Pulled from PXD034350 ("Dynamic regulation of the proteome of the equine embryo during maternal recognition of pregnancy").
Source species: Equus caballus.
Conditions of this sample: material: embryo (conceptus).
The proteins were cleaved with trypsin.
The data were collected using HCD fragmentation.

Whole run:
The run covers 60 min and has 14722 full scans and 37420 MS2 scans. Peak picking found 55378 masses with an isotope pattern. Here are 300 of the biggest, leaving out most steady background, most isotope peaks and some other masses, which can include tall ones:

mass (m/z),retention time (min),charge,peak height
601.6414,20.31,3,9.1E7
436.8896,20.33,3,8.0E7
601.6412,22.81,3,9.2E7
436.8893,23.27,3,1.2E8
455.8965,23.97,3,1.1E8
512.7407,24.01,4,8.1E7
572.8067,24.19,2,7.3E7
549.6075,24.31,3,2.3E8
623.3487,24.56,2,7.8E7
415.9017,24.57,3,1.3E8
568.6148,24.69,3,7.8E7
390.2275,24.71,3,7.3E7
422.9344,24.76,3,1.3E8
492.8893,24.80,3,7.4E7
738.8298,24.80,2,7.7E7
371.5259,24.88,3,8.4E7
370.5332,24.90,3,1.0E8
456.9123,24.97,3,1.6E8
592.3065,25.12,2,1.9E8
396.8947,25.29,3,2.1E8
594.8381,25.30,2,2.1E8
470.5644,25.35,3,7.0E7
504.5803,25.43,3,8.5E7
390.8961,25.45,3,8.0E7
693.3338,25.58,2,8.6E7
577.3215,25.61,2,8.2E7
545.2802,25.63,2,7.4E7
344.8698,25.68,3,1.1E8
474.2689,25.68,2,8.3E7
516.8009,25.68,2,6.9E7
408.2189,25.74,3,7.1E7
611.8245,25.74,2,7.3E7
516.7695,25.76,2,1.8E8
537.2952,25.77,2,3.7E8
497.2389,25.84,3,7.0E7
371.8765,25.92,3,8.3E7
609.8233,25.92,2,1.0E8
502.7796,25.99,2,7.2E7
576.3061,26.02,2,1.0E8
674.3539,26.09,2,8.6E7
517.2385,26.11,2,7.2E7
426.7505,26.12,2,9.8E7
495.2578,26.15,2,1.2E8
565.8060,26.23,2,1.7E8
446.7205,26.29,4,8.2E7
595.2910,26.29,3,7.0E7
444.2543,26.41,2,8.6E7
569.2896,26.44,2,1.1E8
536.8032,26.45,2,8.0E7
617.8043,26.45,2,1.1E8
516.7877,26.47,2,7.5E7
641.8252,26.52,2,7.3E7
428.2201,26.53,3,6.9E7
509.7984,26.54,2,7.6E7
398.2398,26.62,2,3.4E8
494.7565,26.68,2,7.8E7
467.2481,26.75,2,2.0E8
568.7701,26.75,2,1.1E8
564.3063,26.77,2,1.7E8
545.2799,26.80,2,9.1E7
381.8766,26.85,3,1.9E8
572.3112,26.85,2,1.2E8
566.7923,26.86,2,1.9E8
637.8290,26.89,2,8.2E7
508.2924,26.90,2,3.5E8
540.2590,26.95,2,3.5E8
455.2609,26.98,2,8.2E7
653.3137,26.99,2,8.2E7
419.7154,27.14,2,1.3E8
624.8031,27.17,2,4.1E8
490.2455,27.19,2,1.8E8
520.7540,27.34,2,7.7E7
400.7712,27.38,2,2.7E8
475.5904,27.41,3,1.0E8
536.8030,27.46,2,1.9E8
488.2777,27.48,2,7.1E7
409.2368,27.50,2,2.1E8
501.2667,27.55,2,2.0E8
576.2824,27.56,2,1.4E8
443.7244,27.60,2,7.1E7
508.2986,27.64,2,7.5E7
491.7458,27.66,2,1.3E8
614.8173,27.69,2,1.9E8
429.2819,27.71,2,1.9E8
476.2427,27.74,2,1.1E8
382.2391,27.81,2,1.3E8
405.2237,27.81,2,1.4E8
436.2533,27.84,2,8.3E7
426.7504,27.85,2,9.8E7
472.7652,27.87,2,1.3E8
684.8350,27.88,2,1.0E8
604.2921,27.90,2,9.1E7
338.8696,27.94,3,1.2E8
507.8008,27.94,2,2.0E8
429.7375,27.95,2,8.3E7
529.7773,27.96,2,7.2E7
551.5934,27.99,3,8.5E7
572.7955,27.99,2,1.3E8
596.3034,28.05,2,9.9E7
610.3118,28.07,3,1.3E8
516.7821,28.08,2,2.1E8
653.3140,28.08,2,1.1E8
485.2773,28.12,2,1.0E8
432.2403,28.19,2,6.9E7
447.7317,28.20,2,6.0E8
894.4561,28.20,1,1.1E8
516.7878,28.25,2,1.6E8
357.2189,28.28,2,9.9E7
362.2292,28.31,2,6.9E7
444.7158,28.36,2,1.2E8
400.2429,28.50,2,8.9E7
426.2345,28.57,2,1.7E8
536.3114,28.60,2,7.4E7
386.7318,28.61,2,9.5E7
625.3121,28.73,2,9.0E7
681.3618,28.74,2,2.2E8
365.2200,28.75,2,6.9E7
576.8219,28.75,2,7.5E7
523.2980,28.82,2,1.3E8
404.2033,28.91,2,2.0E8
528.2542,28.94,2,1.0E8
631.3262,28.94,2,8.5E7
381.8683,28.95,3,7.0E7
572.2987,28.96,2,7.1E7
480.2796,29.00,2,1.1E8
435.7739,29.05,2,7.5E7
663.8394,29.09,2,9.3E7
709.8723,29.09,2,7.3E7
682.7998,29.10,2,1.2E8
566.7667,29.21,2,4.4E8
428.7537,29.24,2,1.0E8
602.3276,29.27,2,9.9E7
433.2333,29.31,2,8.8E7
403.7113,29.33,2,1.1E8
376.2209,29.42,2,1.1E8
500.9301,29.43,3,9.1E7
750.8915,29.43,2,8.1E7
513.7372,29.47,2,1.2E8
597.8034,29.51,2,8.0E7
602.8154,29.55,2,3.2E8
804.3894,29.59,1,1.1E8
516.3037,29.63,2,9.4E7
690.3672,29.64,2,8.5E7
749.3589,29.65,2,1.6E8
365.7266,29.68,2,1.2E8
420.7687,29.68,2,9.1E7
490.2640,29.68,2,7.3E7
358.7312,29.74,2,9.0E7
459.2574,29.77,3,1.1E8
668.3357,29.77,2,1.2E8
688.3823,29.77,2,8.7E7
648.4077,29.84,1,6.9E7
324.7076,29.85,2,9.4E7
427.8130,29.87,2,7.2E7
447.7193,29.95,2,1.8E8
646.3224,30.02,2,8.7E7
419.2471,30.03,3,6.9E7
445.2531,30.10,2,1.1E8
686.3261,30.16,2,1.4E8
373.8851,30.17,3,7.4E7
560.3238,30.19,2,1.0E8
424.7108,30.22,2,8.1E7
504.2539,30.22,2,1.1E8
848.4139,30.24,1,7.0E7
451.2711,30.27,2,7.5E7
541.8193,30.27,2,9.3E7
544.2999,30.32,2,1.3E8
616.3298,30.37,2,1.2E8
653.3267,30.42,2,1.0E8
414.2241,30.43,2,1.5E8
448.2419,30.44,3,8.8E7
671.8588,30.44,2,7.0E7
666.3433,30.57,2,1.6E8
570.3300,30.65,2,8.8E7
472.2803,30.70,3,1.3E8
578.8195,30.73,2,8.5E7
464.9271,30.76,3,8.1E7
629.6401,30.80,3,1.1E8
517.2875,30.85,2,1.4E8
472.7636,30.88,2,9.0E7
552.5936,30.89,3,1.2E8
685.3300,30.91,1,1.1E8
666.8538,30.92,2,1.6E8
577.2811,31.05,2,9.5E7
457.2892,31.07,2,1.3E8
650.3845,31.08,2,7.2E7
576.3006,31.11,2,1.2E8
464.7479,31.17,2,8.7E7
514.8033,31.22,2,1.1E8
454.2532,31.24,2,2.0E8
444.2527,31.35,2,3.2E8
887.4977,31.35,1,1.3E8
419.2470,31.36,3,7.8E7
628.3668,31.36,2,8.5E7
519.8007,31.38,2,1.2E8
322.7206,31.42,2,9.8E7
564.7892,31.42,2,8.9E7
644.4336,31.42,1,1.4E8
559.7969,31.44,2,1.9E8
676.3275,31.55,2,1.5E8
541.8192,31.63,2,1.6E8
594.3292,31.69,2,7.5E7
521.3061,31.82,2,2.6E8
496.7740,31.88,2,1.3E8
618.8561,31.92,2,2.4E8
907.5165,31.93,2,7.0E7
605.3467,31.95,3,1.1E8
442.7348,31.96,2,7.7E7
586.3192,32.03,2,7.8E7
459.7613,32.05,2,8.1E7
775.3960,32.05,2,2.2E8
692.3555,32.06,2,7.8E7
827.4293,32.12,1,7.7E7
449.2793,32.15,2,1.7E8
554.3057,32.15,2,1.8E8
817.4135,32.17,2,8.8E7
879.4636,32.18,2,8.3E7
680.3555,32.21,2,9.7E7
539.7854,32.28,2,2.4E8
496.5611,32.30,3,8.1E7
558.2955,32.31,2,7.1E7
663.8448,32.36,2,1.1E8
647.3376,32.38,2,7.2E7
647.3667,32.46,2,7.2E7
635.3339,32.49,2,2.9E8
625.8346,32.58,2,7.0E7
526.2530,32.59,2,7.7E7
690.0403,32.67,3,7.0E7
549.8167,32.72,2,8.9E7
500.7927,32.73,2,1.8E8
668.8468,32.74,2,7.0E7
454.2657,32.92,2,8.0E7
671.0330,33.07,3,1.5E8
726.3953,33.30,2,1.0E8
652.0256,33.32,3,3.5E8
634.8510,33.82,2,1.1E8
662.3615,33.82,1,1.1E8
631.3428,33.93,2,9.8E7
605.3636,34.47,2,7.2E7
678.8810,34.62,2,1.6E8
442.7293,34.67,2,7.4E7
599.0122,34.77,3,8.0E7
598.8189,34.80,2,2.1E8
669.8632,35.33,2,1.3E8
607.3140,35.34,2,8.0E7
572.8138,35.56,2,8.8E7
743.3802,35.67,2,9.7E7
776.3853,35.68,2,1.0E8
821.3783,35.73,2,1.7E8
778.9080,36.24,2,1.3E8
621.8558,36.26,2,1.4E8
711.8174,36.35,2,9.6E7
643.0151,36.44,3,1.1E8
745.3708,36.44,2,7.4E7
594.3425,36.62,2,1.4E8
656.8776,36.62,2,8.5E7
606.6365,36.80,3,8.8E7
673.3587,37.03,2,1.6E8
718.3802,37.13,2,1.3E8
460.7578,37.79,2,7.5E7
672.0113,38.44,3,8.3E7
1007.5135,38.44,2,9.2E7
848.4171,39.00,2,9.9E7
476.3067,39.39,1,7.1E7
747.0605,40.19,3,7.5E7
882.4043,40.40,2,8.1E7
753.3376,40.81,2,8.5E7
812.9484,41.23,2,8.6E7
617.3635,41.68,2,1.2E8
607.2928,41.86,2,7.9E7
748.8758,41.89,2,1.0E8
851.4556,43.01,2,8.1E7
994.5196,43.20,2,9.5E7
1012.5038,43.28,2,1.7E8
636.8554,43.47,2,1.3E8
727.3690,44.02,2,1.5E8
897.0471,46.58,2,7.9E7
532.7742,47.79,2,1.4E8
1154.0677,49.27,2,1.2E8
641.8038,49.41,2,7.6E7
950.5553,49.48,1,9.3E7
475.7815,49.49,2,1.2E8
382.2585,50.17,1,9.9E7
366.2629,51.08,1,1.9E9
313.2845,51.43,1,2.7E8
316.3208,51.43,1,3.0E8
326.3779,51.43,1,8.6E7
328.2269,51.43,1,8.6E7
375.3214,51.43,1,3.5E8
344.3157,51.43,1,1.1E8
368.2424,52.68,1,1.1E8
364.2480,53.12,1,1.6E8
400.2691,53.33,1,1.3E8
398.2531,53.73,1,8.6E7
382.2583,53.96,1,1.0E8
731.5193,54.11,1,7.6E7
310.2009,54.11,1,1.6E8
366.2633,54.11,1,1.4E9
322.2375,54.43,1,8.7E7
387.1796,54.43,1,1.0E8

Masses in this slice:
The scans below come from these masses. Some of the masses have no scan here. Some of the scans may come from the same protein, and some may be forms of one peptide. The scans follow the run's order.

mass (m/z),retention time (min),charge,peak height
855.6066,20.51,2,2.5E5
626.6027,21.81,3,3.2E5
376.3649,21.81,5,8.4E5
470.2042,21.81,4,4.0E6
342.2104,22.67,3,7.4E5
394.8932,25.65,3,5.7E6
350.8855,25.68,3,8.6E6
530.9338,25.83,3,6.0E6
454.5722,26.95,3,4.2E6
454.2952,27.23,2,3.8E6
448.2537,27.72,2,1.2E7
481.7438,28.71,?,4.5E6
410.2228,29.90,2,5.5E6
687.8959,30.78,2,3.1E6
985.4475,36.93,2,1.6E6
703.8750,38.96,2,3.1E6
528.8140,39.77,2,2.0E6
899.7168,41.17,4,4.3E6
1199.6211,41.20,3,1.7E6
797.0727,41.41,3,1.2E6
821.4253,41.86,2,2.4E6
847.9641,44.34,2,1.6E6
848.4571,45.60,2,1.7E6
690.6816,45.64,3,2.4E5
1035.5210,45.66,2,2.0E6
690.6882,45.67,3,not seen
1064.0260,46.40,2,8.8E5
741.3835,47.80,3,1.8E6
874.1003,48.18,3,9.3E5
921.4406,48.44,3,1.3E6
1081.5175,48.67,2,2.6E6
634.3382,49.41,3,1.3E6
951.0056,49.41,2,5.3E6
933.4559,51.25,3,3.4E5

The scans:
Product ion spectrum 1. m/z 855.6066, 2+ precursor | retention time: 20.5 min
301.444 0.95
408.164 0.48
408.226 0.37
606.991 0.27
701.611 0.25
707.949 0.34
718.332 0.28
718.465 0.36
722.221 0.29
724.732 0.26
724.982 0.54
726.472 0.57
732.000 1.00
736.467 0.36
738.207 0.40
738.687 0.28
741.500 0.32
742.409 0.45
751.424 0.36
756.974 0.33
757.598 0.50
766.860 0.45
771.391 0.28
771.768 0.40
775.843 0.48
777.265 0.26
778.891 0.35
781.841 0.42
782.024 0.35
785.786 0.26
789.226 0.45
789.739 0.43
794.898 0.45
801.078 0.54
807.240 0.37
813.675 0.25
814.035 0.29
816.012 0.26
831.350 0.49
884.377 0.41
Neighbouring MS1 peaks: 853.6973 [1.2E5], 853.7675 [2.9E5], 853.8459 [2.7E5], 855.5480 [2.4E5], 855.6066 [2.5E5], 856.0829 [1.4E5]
Plausible peptides: no reliable match

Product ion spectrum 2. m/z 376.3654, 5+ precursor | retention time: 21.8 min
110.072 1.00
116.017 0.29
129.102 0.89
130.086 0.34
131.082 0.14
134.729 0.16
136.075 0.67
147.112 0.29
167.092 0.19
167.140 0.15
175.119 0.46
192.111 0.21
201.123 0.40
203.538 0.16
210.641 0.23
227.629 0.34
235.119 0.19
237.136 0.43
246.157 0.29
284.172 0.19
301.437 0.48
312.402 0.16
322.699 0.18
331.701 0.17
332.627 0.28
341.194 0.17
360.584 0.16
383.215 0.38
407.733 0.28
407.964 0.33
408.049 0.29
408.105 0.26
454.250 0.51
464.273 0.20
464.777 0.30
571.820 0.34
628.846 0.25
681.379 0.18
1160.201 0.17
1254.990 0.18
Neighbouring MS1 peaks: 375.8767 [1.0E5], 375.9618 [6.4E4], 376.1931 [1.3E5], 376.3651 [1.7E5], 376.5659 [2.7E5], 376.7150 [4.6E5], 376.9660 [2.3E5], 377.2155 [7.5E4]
Plausible peptides: {"VHC[Carbamidomethyl]C[Carbamidomethyl]PHGTSC[Carbamidomethyl]DLAHAR": "strong, 90%"}
Identified fragments: {"y1": 175.119, "y2": 246.157, "y3": 383.215, "y3++": 192.111, "y4": 454.250, "y4++": 227.629, "y5++": 284.172, "b2": 237.136, "imm(H)": 110.072}

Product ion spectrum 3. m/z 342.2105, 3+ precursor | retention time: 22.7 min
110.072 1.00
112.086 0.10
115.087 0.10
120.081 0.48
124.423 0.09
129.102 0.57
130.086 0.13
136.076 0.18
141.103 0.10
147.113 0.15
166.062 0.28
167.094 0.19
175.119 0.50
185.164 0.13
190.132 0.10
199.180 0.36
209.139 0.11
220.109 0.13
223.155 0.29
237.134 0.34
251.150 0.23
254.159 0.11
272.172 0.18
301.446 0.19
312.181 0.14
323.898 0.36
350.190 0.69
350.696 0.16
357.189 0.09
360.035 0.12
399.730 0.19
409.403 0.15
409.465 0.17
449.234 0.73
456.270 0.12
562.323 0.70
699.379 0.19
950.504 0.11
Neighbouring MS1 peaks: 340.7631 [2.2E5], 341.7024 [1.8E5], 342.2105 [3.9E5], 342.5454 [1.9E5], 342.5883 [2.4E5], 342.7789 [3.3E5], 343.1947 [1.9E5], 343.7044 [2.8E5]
Plausible peptides: {"LLVHLHHR": "very strong, 99%"}
Identified fragments: {"y1": 175.119, "y2": 312.181, "y3": 449.234, "y4": 562.323, "y5": 699.379, "y5++": 350.190, "y6++": 399.730, "y7++": 456.270, "a2": 199.180, "int. VH-CO": 209.139, "int. HL-CO": 223.155, "int. VH": 237.134, "int. HL": 251.150, "imm(H)": 110.072, "imm(R-NH3)": 112.086}

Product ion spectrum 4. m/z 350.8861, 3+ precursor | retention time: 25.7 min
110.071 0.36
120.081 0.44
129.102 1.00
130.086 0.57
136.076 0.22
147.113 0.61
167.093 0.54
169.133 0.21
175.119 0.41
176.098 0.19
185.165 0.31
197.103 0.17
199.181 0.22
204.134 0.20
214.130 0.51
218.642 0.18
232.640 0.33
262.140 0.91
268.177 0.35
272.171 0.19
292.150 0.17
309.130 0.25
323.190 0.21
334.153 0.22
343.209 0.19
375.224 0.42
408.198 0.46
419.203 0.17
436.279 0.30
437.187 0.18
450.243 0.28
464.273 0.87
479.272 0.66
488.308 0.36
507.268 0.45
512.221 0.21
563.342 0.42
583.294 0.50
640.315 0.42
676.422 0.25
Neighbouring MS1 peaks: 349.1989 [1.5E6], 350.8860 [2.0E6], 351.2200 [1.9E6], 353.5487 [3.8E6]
Plausible peptides: {"GRHLVLLDK": "very strong, 99%"}
Identified fragments: {"y1": 147.113, "y2": 262.140, "y3": 375.224, "y4": 488.308, "b2": 214.130, "b3++": 176.098, "b4": 464.273, "b4++": 232.640, "b5": 563.342, "b6": 676.422, "y1-H2O": 129.102, "y1-NH3": 130.086, "b2-NH3": 197.103, "b3-H2O++": 167.093, "a3": 323.190, "a4": 436.279, "imm(H)": 110.071}

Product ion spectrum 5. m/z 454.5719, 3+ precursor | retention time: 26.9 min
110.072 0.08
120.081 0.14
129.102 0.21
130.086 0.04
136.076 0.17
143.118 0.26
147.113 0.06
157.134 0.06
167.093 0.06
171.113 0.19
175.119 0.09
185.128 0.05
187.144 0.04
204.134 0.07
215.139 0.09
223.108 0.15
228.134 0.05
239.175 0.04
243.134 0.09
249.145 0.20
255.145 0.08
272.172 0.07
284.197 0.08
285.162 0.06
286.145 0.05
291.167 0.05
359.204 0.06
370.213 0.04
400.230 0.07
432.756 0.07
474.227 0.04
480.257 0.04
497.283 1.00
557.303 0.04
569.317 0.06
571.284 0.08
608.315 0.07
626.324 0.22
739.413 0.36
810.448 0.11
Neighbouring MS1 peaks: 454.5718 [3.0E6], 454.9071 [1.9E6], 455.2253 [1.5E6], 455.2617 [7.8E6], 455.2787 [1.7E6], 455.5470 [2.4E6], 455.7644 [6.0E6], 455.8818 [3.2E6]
Plausible peptides: {"ITDSAGH[Carbamidomethyl]ILYSK": "very weak, 10%", "ITD[Carbamidomethyl]SAGHILYSK": "very weak, 5%", "[Carbamidomethyl]-ITDSAGHILYSK": "very weak, 5%", "other": "moderate, 80%"}
Same sequence; the site is what is uncertain.
Identified fragments (best match): {"y1": 147.113, "b2": 215.139, "b11++": 608.315, "y1-H2O": 129.102, "y1-NH3": 130.086, "y6-H2O++": 400.230, "a2": 187.144, "imm(H)": 110.072, "imm(Y)": 136.076}

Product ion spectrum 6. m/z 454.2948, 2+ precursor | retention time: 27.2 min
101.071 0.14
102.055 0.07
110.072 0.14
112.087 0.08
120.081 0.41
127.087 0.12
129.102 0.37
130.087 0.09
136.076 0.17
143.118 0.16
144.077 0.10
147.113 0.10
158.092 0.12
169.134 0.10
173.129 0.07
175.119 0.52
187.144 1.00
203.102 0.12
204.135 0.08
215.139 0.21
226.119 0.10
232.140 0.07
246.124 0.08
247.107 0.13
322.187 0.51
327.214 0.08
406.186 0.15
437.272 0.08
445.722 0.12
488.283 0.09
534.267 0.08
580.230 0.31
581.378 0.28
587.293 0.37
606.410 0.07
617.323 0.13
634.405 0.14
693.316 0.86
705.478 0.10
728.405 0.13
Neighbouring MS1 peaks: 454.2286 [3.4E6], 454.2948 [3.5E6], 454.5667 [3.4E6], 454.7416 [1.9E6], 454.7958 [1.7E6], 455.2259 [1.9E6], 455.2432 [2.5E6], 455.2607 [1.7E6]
Plausible peptides: none found

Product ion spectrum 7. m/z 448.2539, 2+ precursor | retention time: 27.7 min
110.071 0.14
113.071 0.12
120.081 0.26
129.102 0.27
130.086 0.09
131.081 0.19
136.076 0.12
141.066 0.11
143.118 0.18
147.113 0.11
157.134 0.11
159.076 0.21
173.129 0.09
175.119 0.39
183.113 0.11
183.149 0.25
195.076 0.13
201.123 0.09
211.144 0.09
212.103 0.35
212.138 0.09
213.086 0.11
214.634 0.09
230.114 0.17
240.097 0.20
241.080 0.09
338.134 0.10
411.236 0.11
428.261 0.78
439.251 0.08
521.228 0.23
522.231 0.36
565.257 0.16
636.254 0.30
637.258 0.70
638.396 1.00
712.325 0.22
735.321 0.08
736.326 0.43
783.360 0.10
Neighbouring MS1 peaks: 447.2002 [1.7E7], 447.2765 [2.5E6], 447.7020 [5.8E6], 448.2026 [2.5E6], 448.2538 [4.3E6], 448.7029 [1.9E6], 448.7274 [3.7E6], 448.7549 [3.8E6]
Plausible peptides: {"QEPLPVGR": "strong, 90%"}
Identified fragments: {"y1": 175.119, "y4": 428.261, "y4++": 214.634, "y6": 638.396, "y4-NH3": 411.236, "b2-H2O": 240.097, "b2-NH3": 241.080, "b3-NH3": 338.134, "a2": 230.114, "precursor-H2O++": 439.251}

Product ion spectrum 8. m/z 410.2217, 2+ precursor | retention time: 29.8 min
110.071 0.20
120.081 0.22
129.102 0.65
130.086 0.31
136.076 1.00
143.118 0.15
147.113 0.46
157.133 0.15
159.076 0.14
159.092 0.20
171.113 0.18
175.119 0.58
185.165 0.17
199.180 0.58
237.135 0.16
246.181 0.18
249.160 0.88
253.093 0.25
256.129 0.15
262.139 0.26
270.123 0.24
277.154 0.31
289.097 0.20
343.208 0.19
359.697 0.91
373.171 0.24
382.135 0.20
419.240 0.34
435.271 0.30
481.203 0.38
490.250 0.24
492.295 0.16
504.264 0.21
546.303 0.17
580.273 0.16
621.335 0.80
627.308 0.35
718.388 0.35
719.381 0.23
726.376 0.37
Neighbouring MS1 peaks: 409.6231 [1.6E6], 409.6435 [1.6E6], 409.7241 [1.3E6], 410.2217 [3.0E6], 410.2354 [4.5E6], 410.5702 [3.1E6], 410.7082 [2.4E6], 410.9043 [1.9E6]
Plausible peptides: {"TPEGLFR": "very strong, 98%"}
Identified fragments: {"y1": 175.119, "y3": 435.271, "y4": 492.295, "y5": 621.335, "y6": 718.388, "y6++": 359.697, "b6-H2O": 627.308, "a2": 171.113, "imm(F)": 120.081}

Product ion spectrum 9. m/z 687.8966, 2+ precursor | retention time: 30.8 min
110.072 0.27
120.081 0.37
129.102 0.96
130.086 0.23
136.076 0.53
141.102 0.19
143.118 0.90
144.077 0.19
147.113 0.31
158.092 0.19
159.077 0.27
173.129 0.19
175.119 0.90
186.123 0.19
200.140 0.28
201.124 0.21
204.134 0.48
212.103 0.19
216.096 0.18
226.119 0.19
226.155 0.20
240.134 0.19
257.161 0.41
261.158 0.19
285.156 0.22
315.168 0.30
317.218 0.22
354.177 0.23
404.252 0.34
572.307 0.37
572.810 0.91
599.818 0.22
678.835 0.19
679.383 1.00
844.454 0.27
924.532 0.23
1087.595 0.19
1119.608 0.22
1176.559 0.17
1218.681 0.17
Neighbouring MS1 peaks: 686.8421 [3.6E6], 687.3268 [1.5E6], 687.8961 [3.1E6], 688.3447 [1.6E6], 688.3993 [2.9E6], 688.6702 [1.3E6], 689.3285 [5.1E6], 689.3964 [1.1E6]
Plausible peptides: {"RVLAIQNEYLR": "very strong, 99%"}
Identified fragments: {"y1": 175.119, "y9": 1119.608, "y10": 1218.681, "b8": 924.532, "b9": 1087.595, "y1-NH3": 158.092, "precursor-NH3++": 679.383, "imm(Y)": 136.076}

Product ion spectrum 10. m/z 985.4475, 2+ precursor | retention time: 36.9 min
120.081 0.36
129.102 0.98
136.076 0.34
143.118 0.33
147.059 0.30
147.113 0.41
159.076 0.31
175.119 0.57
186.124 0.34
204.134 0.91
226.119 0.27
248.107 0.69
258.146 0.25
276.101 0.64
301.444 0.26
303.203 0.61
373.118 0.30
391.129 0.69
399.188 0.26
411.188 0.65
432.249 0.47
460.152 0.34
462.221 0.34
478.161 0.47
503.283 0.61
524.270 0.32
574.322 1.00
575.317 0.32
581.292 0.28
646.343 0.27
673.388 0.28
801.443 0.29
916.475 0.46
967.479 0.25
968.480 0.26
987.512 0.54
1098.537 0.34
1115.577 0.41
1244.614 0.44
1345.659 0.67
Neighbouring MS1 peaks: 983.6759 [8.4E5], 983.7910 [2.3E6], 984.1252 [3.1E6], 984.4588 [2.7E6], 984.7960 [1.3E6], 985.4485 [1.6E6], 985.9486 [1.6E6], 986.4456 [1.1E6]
Plausible peptides: {"[Carbamyl]-MTDSFTEQADQVAAEVGK": "strong, 85%", "other": "very weak, 15%"}
Identified fragments: {"y1": 147.113, "y2": 204.134, "y3": 303.203, "y4": 432.249, "y5": 503.283, "y6": 574.322, "y7": 673.388, "y8": 801.443, "y9": 916.475, "y10": 987.512, "y11": 1115.577, "y12": 1244.614, "y13": 1345.659, "b2": 276.101, "b3": 391.129, "b4": 478.161, "y1-H2O": 129.102, "y2-H2O": 186.124, "y11-NH3": 1098.537, "b3-H2O": 373.118, "b4-H2O": 460.152, "a1": 147.059, "a2": 248.107, "imm(F)": 120.081}

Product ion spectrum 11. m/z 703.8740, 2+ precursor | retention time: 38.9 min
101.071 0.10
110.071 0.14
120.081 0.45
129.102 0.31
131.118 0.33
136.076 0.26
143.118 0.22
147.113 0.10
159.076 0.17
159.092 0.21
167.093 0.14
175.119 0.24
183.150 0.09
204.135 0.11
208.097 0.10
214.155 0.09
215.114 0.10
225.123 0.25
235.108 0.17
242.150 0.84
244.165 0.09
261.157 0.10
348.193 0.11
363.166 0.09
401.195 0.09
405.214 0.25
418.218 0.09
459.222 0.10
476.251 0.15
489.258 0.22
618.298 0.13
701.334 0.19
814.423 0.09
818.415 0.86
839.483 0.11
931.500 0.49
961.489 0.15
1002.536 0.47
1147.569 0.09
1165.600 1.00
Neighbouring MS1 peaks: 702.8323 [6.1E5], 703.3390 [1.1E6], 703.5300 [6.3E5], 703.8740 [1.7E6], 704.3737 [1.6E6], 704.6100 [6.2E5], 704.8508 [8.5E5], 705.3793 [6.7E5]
Plausible peptides: unidentified

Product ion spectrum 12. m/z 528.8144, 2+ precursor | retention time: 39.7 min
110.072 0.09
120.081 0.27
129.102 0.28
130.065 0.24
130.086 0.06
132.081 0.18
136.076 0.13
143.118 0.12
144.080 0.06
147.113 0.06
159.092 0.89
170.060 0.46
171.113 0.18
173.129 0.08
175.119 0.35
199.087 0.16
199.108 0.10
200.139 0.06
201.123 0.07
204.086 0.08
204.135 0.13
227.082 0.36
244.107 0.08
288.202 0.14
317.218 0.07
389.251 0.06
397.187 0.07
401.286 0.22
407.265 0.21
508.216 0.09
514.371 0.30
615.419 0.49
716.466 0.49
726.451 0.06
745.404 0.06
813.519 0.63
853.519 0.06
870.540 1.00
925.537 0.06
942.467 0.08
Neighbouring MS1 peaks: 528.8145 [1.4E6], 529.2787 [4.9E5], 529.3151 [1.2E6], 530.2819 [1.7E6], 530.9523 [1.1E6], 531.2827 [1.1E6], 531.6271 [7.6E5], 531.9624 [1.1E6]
Plausible peptides: {"WGPTTLLLR": "very strong, 99%"}
Identified fragments: {"y1": 175.119, "y2": 288.202, "y3": 401.286, "y4": 514.371, "y5": 615.419, "y6": 716.466, "y7": 813.519, "y7++": 407.265, "y8": 870.540, "b2": 244.107, "y8-NH3": 853.519, "int. PT-CO": 171.113, "int. PT": 199.108, "imm(W)": 159.092}

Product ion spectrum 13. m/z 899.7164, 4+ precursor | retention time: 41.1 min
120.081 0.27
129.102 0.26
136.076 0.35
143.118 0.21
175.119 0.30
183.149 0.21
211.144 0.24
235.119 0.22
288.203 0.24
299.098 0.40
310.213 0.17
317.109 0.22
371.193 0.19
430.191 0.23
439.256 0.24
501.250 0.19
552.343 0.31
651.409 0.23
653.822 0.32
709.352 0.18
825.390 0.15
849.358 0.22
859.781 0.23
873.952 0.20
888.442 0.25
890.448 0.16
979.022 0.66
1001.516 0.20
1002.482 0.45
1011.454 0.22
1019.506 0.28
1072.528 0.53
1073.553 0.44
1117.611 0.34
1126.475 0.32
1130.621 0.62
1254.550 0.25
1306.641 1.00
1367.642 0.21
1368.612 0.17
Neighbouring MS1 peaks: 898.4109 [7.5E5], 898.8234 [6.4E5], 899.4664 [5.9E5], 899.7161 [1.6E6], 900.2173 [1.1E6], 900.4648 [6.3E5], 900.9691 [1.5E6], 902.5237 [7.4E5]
Plausible peptides: {"QC[Carbamidomethyl]IVAHPVNPPYYVPLVELVPHPETSPATVDR at M+1": "strong, 90%"}
Identified fragments: {"y1": 175.119, "y10": 1072.528, "y12": 1306.641, "y12++": 653.822, "y16++": 873.952, "y18++": 979.022, "b4": 501.250, "b6": 709.352, "b9": 1019.506, "b8-NH3": 888.442, "b9-NH3": 1002.482, "int. PL-CO": 183.149, "int. PL": 211.144, "int. HP": 235.119, "int. VPL": 310.213, "int. PLVE": 439.256, "int. PLVEL": 552.343, "int. PLVELV": 651.409, "imm(Y)": 136.076}

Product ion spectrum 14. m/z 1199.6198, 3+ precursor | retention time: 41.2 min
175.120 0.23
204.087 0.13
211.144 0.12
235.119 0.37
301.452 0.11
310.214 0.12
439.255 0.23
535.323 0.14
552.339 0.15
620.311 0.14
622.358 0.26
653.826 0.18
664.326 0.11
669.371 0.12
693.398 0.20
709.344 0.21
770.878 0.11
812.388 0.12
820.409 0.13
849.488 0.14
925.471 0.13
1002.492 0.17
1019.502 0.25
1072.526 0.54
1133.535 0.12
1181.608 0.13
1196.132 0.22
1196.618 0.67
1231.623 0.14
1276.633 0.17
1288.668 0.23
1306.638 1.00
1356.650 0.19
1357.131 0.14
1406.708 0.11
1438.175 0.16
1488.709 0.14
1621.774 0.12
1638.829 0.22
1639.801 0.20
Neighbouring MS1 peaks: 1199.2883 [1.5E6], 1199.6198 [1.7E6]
Plausible peptides: {"QC[Carbamidomethyl]IVAHPVNPPYYVPLVELVPHPETSPATVDR at M+2": "weak, 50%", "QC[Carbamidomethyl]IVAHPVN[Deamidated]PPYYVPLVELVPHPETSPATVDR at M+1": "very weak, 10%", "other": "weak, 40%"}
The extra dalton could be deamidation or an isotope peak.
Identified fragments (best match): {"y1": 175.120, "y10": 1072.526, "y12": 1306.638, "y12++": 653.826, "y23++": 1288.668, "b6": 709.344, "b9": 1019.502, "b14": 1638.829, "y22-NH3++": 1231.623, "b9-NH3": 1002.492, "b14-NH3": 1621.774, "int. VPL": 310.214, "int. PLVE": 439.255, "int. PLVEL": 552.339, "int. PPYYV": 620.311}

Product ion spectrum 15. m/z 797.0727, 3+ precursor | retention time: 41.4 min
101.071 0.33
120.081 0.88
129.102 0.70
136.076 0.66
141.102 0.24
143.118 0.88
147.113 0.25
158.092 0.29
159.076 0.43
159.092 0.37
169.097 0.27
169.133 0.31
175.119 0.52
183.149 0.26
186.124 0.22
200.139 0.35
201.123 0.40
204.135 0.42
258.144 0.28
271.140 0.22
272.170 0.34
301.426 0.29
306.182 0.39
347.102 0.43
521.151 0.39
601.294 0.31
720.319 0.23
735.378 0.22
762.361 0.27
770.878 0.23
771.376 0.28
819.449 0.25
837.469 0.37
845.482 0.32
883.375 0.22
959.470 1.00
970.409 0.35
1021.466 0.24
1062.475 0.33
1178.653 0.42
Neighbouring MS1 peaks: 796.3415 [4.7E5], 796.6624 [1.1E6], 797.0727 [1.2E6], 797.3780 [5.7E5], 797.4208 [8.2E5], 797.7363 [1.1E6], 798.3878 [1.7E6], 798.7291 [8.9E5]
Plausible peptides: {"[Carbamidomethyl]-IYPHGLVLLDLQSYDSDAQGK": "very weak, 25%", "IYPH[Carbamidomethyl]GLVLLDLQSYDSDAQGK": "very weak, 10%", "other": "moderate, 65%"}
Same sequence; the site is what is uncertain.
Identified fragments (best match): {"y1": 147.113, "y2": 204.135, "y7": 720.319, "y8": 883.375, "y9": 970.409, "b7": 837.469, "b10": 1178.653, "y1-H2O": 129.102, "y2-H2O": 186.124, "b7-H2O": 819.449, "a1": 143.118, "a2": 306.182, "imm(Q)": 101.071, "imm(Y)": 136.076}

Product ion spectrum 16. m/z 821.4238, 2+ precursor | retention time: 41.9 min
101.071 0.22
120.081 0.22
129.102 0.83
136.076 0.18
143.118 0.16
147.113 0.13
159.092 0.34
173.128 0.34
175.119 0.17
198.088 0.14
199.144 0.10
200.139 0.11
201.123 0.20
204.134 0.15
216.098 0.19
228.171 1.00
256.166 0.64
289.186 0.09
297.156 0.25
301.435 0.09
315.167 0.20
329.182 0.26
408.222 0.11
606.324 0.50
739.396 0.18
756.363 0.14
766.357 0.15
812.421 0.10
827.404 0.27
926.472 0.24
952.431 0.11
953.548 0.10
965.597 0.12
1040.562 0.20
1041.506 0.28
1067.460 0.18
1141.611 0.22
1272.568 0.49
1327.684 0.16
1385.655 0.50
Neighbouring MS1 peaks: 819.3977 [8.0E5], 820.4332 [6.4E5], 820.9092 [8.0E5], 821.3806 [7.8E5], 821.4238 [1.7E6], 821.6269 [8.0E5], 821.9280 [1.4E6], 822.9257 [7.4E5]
Plausible peptides: {"QSVWTSTISSYLAAK": "very strong, 99%"}
Identified fragments: {"y1": 147.113, "y3": 289.186, "y7": 739.396, "y10": 1040.562, "y11": 1141.611, "y12": 1327.684, "b2": 216.098, "b3": 315.167, "y1-H2O": 129.102, "y2-H2O": 200.139, "y2-NH3": 201.123, "b2-H2O": 198.088, "b3-H2O": 297.156, "a1": 101.071, "precursor-H2O++": 812.421, "int. LAA": 256.166, "imm(Y)": 136.076, "imm(W)": 159.092}

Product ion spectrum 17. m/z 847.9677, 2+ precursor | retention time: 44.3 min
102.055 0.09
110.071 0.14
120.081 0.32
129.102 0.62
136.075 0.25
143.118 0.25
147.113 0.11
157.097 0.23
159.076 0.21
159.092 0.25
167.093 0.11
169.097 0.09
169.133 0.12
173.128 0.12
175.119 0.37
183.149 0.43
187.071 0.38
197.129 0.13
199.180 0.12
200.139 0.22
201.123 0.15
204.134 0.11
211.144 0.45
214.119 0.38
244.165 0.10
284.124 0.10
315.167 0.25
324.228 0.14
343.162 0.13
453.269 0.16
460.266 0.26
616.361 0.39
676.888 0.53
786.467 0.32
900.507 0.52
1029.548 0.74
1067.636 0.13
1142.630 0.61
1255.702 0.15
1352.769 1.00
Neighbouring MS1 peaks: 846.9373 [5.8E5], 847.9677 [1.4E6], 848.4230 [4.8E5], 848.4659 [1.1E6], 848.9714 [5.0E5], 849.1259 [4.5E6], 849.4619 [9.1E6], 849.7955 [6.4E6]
Plausible peptides: {"GVGEPLLENGLGVWVR": "very strong, 99%"}
Identified fragments: {"y1": 175.119, "y3": 460.266, "y5": 616.361, "y7": 786.467, "y8": 900.507, "y9": 1029.548, "y10": 1142.630, "y12": 1352.769, "y12++": 676.888, "b2": 157.097, "b3": 214.119, "b4": 343.162, "a2": 129.102, "a4": 315.167, "int. GE-CO": 159.076, "int. PL-CO": 183.149, "int. GE": 187.071, "int. PL": 211.144, "int. GEP": 284.124, "int. PLL": 324.228, "int. EPLL": 453.269, "imm(E)": 102.055, "imm(W)": 159.092}

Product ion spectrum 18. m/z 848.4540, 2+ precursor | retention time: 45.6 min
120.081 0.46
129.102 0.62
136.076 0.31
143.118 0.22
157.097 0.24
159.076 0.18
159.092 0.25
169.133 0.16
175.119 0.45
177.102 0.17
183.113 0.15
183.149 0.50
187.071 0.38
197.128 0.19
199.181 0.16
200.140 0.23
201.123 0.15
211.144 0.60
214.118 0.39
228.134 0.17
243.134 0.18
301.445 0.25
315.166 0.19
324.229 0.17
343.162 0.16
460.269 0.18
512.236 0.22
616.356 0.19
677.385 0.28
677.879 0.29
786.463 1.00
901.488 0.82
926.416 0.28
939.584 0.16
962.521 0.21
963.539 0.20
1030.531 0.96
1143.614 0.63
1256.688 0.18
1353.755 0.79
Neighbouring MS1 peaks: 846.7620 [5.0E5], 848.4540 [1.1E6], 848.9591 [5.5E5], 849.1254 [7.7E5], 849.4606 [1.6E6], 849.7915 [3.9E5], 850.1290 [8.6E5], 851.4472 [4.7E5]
Relative to scan 17, the neutral mass is about 0.97 Da heavier. Recurring here: scan 17's b2, b3, b4, y1, y3, y5 and y7. Shifted by that mass, divided by the ion's charge: scan 17's y8 to 901.488, y9 to 1030.531, y10 to 1143.614, y12 to 1353.755, y12++ to 677.385.
Plausible peptides: {"GVGEPLLEN[Deamidated]GLGVWVR": "very strong, 99%"}
Identified fragments: {"y1": 175.119, "y3": 460.269, "y5": 616.356, "y7": 786.463, "y8": 901.488, "y9": 1030.531, "y10": 1143.614, "y11": 1256.688, "y12": 1353.755, "y12++": 677.385, "b2": 157.097, "b3": 214.118, "b4": 343.162, "a2": 129.102, "a4": 315.166, "int. GE-CO": 159.076, "int. PL-CO": 183.149, "int. GE": 187.071, "int. PL": 211.144, "int. GLG": 228.134, "int. LE": 243.134, "int. PLL": 324.229, "imm(W)": 159.092}

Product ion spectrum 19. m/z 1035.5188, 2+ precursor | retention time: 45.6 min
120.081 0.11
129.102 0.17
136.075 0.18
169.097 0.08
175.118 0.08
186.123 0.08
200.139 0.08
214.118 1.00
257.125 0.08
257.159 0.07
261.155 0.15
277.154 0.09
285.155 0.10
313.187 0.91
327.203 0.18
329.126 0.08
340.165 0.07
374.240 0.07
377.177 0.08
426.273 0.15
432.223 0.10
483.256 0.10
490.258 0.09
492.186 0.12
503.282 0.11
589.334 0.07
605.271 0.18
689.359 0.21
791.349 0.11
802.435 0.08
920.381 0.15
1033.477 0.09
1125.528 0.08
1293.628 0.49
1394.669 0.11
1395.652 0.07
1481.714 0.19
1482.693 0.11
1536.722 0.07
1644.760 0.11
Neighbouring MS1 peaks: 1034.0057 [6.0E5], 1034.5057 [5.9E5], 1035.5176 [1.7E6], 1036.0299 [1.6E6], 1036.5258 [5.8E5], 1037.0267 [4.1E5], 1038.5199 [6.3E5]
Plausible peptides: {"VNVLYSTPAC[Carbamidomethyl]YLWELNK": "very strong, 99%"}
Identified fragments: {"y2": 261.155, "y3": 374.240, "y4": 503.282, "y5": 689.359, "y6": 802.435, "y8": 1125.528, "y10": 1293.628, "y11": 1394.669, "y12": 1481.714, "y13": 1644.760, "b2": 214.118, "b3": 313.187, "b4": 426.273, "b5": 589.334, "y1-H2O": 129.102, "a2": 186.123, "int. PA": 169.097, "int. LY": 277.154, "int. NVL": 327.203, "int. PAC[Carbamidomethyl]": 329.126, "int. PAC[Carbamidomethyl]YL": 605.271, "int. PAC[Carbamidomethyl]YLW": 791.349, "imm(Y)": 136.075}

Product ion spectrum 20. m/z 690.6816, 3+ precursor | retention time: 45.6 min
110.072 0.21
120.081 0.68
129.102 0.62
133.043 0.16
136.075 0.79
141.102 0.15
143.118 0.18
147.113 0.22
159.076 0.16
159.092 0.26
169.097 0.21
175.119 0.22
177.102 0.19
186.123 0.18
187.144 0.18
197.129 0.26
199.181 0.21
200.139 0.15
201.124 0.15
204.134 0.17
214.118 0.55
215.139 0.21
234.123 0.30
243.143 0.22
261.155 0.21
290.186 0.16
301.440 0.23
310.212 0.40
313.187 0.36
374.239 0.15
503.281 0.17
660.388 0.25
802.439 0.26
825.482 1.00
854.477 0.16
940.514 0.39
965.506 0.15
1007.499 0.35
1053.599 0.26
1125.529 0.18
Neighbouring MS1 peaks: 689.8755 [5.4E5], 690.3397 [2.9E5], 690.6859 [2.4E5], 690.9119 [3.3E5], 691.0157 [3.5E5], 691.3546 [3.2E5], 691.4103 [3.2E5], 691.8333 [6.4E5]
The same neutral mass as scan 19, at another charge and at about the same time. Shared peaks include that scan's b2, b3, y2, y3, y4, y6 and y8.
Plausible peptides: {"VNVLYSTPAC[Carbamidomethyl]YLWELNK": "very strong, 99%"}
Identified fragments: {"y1": 147.113, "y2": 261.155, "y3": 374.239, "y4": 503.281, "y6": 802.439, "y7": 965.506, "y8": 1125.529, "b2": 214.118, "b3": 313.187, "y1-H2O": 129.102, "y4-H2O++": 243.143, "a2": 186.123, "imm(C(cam))": 133.043, "imm(Y)": 136.075, "imm(W)": 159.092}

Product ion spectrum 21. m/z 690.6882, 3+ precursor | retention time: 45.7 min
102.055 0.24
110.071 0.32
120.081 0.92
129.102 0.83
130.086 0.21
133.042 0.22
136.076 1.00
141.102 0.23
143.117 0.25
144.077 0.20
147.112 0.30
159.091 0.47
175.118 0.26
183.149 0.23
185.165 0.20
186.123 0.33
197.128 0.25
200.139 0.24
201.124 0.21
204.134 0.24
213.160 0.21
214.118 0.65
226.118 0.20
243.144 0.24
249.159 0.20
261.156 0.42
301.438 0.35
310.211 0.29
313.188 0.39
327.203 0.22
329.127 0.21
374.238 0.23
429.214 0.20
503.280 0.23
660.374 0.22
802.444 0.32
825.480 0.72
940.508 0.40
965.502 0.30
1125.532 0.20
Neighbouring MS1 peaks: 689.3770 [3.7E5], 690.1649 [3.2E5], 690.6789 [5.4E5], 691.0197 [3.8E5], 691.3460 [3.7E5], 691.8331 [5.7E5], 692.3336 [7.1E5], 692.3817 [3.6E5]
Same neutral mass as scan 19, in a different charge state and at about the same time. Recurring here: that scan's b2, b3, y2, y3, y4, y6 and y8.
Plausible peptides: {"VNVLYSTPAC[Carbamidomethyl]YLWELNK": "strong, 90%"}
Identified fragments: {"y1": 147.112, "y2": 261.156, "y3": 374.238, "y4": 503.280, "y6": 802.444, "y7": 965.502, "y8": 1125.532, "b2": 214.118, "b3": 313.188, "y1-H2O": 129.102, "y1-NH3": 130.086, "y2-H2O": 243.144, "a2": 186.123, "int. NVL": 327.203, "int. PAC[Carbamidomethyl]": 329.127, "int. LWE": 429.214, "imm(E)": 102.055, "imm(C(cam))": 133.042, "imm(Y)": 136.076, "imm(W)": 159.091}

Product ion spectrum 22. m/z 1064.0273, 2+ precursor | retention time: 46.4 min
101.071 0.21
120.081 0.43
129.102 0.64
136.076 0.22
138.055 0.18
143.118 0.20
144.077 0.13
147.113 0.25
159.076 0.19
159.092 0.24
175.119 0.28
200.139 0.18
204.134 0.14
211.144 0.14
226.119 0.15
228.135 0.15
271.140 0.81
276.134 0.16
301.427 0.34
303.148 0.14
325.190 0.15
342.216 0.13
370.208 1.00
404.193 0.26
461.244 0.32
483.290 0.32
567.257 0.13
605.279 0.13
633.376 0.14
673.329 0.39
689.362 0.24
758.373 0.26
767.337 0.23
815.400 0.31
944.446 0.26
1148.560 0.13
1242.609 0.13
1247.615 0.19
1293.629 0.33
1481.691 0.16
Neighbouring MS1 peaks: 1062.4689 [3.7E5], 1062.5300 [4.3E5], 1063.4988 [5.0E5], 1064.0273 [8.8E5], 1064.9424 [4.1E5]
Plausible peptides: {"[Carbamidomethyl]-VNVLYSTPAC[Carbamidomethyl]YLWELNK": "weak, 40%", "other": "weak, 60%"}
Identified fragments: {"y1": 147.113, "y5": 689.362, "y10": 1293.629, "b2": 271.140, "b3": 370.208, "b4": 483.290, "a1": 129.102, "a3": 342.216, "int. LN-CO": 200.139, "int. LN": 228.135, "int. PAC[Carbamidomethyl]YL": 605.279, "imm(Y)": 136.076, "imm(W)": 159.092}

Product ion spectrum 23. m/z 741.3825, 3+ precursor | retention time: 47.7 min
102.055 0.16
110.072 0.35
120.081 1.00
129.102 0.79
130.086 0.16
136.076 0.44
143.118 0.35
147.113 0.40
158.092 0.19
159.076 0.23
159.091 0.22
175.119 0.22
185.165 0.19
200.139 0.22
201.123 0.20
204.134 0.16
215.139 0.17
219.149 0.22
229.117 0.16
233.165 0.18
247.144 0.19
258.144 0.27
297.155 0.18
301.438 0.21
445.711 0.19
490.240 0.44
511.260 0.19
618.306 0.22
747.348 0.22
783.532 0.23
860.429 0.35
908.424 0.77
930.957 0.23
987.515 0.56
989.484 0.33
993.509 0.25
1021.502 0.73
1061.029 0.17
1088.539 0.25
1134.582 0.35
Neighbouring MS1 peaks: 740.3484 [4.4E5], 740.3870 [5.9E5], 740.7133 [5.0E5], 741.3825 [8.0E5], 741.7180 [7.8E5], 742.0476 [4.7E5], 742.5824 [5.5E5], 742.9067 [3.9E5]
Plausible peptides: {"ARFDPYTGLLVELENLDEK": "very strong, 99%"}
Identified fragments: {"y1": 147.113, "y5": 618.306, "y6": 747.348, "y7": 860.429, "y8": 989.484, "y9": 1088.539, "b4": 490.240, "b8": 908.424, "b9": 1021.502, "b9++": 511.260, "b10": 1134.582, "y1-H2O": 129.102, "y1-NH3": 130.086, "y2-H2O": 258.144, "b8-H2O++": 445.711, "a9": 993.509, "int. TG": 159.076, "int. VE-CO": 201.123, "int. VE": 229.117, "imm(E)": 102.055, "imm(F)": 120.081, "imm(Y)": 136.076}

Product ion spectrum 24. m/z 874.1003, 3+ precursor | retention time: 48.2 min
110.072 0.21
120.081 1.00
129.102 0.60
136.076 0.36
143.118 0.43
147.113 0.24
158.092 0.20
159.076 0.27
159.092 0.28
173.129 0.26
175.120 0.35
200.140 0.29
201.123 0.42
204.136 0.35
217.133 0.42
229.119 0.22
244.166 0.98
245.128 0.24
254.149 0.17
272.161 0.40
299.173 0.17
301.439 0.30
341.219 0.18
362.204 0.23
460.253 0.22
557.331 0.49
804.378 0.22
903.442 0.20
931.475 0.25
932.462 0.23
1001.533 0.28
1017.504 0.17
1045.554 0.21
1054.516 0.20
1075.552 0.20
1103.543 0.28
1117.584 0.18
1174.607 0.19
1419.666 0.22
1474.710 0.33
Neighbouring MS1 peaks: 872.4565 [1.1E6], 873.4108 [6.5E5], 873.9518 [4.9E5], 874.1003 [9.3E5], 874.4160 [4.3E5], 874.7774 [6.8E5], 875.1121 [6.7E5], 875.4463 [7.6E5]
Plausible peptides: {"GLPFTATADEVVAFFGQHC[Carbamidomethyl]PITGGK": "strong, 90%"}
Identified fragments: {"y1": 147.113, "y2": 204.136, "y4": 362.204, "y10": 1054.516, "y13": 1419.666, "y19++": 1017.504, "y21++": 1103.543, "y1-H2O": 129.102, "a2": 143.118, "int. ITG": 272.161, "imm(H)": 110.072, "imm(F)": 120.081}

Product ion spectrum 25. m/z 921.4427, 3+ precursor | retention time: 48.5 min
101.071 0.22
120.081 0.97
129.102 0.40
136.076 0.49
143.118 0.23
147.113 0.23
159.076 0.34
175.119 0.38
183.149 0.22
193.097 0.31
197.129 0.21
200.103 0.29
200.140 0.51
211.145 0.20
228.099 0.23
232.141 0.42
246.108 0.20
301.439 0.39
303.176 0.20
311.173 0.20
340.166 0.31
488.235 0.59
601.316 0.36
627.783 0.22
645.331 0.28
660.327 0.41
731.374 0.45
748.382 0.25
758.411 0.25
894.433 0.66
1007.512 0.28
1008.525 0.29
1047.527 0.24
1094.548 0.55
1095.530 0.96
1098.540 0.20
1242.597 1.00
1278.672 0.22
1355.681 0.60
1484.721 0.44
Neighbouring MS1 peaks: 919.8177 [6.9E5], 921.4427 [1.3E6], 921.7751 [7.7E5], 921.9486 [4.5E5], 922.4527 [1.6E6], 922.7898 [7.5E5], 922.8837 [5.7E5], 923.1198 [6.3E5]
Plausible peptides: {"[Carbamidomethyl]-YFTQGNC[Carbamidomethyl]VNLTEALSLYEEQLGR": "very weak, 30%", "other": "moderate, 70%"}
Identified fragments: {"y1": 175.119, "y2": 232.141, "y6": 731.374, "y7": 894.433, "y8": 1007.512, "y9": 1094.548, "y11": 1278.672, "a1": 193.097, "a2": 340.166, "imm(Q)": 101.071, "imm(F)": 120.081, "imm(Y)": 136.076, "y8 iso1": 1008.525}

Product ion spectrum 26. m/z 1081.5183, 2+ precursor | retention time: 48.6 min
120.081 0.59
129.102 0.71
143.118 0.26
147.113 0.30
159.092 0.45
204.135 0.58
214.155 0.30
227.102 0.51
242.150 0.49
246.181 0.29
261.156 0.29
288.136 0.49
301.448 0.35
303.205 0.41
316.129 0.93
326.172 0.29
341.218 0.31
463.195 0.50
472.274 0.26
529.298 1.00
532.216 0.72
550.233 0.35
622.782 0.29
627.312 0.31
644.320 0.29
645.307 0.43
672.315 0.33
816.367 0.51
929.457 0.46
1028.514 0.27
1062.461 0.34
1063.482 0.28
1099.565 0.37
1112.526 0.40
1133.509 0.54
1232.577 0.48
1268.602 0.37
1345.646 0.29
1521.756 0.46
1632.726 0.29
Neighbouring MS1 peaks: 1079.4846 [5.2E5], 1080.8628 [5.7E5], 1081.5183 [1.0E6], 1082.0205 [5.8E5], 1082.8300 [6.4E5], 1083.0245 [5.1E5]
Plausible peptides: unidentified

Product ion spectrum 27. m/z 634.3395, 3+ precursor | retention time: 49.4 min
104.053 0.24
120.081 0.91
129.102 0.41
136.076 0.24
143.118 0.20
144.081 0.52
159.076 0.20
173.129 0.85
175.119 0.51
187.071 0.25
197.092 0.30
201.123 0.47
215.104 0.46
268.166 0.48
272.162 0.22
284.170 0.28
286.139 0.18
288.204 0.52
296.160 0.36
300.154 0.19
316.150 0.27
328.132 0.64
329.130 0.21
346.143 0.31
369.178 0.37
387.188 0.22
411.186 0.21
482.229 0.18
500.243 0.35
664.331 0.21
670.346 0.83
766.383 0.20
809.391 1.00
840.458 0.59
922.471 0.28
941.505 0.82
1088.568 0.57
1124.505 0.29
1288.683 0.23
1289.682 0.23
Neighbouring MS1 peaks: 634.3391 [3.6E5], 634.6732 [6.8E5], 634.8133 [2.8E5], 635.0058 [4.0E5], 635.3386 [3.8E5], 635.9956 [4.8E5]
Plausible peptides: {"[Acetyl]-ATVDALSLFTGLGLSEHK": "strong, 90%"}
Identified fragments: {"y2": 284.170, "y6": 670.346, "y8": 840.458, "y9": 941.505, "y10": 1088.568, "b2": 215.104, "b5": 500.243, "b13": 1288.683, "y1-H2O": 129.102, "b2-H2O": 197.092, "b3-H2O": 296.160, "b4-H2O": 411.186, "b5-H2O": 482.229, "int. ALS": 272.162, "int. VDA": 286.139, "int. DAL": 300.154, "int. TVD": 316.150, "int. TVDA": 387.188, "imm(F)": 120.081, "b13 iso1": 1289.682}

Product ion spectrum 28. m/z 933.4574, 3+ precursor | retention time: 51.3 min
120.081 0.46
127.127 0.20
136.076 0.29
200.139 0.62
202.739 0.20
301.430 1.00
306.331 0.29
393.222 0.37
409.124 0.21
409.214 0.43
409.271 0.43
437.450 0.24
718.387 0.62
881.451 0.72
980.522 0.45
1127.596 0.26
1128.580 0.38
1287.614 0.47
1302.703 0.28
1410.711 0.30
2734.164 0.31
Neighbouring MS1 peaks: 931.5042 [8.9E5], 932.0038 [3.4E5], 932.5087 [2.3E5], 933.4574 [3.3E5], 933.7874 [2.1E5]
Plausible peptides: not identified

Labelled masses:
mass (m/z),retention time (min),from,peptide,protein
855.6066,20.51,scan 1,unknown,-
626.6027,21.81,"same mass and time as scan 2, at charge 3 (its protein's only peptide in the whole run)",VHC[Carbamidomethyl]C[Carbamidomethyl]PHGTSC[Carbamidomethyl]DLAHAR,GRN (rests on one peptide)
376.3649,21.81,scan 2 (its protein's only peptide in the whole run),VHC[Carbamidomethyl]C[Carbamidomethyl]PHGTSC[Carbamidomethyl]DLAHAR,GRN (rests on one peptide)
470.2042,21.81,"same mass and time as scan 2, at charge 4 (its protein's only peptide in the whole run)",VHC[Carbamidomethyl]C[Carbamidomethyl]PHGTSC[Carbamidomethyl]DLAHAR,GRN (rests on one peptide)
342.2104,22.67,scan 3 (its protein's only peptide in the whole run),LLVHLHHR,NELFB (rests on one peptide)
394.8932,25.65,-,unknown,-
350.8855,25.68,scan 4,GRHLVLLDK,MAN2B1
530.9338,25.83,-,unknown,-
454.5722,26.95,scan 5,ITDSAGH[Carbamidomethyl]ILYSK (only a guess),"TMED10, if the peptide is right"
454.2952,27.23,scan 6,unknown,-
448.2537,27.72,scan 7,QEPLPVGR,MAN2B1
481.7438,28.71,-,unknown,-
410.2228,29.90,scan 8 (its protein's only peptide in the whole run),TPEGLFR,C2H2-type domain-containing protein (A0A3Q2LEG0) (rests on one peptide)
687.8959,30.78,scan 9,RVLAIQNEYLR,MAN2B1
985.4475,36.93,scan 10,[Carbamyl]-MTDSFTEQADQVAAEVGK,QDPR
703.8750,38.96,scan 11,unknown,-
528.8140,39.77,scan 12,WGPTTLLLR,MAN2B1
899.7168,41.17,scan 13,QC[Carbamidomethyl]IVAHPVNPPYYVPLVELVPHPETSPATVDR at M+1,CRYL1
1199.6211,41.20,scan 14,QC[Carbamidomethyl]IVAHPVNPPYYVPLVELVPHPETSPATVDR at M+2 (uncertain),"CRYL1, if the peptide is right"
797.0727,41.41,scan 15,[Carbamidomethyl]-IYPHGLVLLDLQSYDSDAQGK (only a guess),"SMS, if the peptide is right"
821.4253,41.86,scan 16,QSVWTSTISSYLAAK,QDPR
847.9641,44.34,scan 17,GVGEPLLENGLGVWVR,MAN2B1
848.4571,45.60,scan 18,GVGEPLLEN[Deamidated]GLGVWVR,MAN2B1
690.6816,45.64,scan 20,VNVLYSTPAC[Carbamidomethyl]YLWELNK,MAN2B1
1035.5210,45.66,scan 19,VNVLYSTPAC[Carbamidomethyl]YLWELNK,MAN2B1
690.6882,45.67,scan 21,VNVLYSTPAC[Carbamidomethyl]YLWELNK,MAN2B1
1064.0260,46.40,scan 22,[Carbamidomethyl]-VNVLYSTPAC[Carbamidomethyl]YLWELNK (only a guess),"MAN2B1, if the peptide is right"
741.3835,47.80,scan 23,ARFDPYTGLLVELENLDEK,MAN2B1
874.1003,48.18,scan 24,GLPFTATADEVVAFFGQHC[Carbamidomethyl]PITGGK,ESRP1
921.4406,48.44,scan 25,[Carbamidomethyl]-YFTQGNC[Carbamidomethyl]VNLTEALSLYEEQLGR (only a guess),"SMS, if the peptide is right"
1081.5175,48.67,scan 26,unknown,-
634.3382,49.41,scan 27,[Acetyl]-ATVDALSLFTGLGLSEHK,QARS1
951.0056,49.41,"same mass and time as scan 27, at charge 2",[Acetyl]-ATVDALSLFTGLGLSEHK,QARS1
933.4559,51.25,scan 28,unknown,-

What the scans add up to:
- Scans 4, 7, 9, 12, 17, 18, 19, 20, 21 and 23: 7 peptides of Alpha-mannosidase (MAN2B1, A0A3Q2L4I6). These scans cover residues 351-367, 601-630, 665-672, 822-846 and 906-914 of its 1012 residues. Scan 22 may belong here too.
- Scans 10 and 16: 2 peptides of Dihydropteridine reductase (QDPR, F7DL71). These scans cover residues 54-71 and 108-122 of its 214 residues.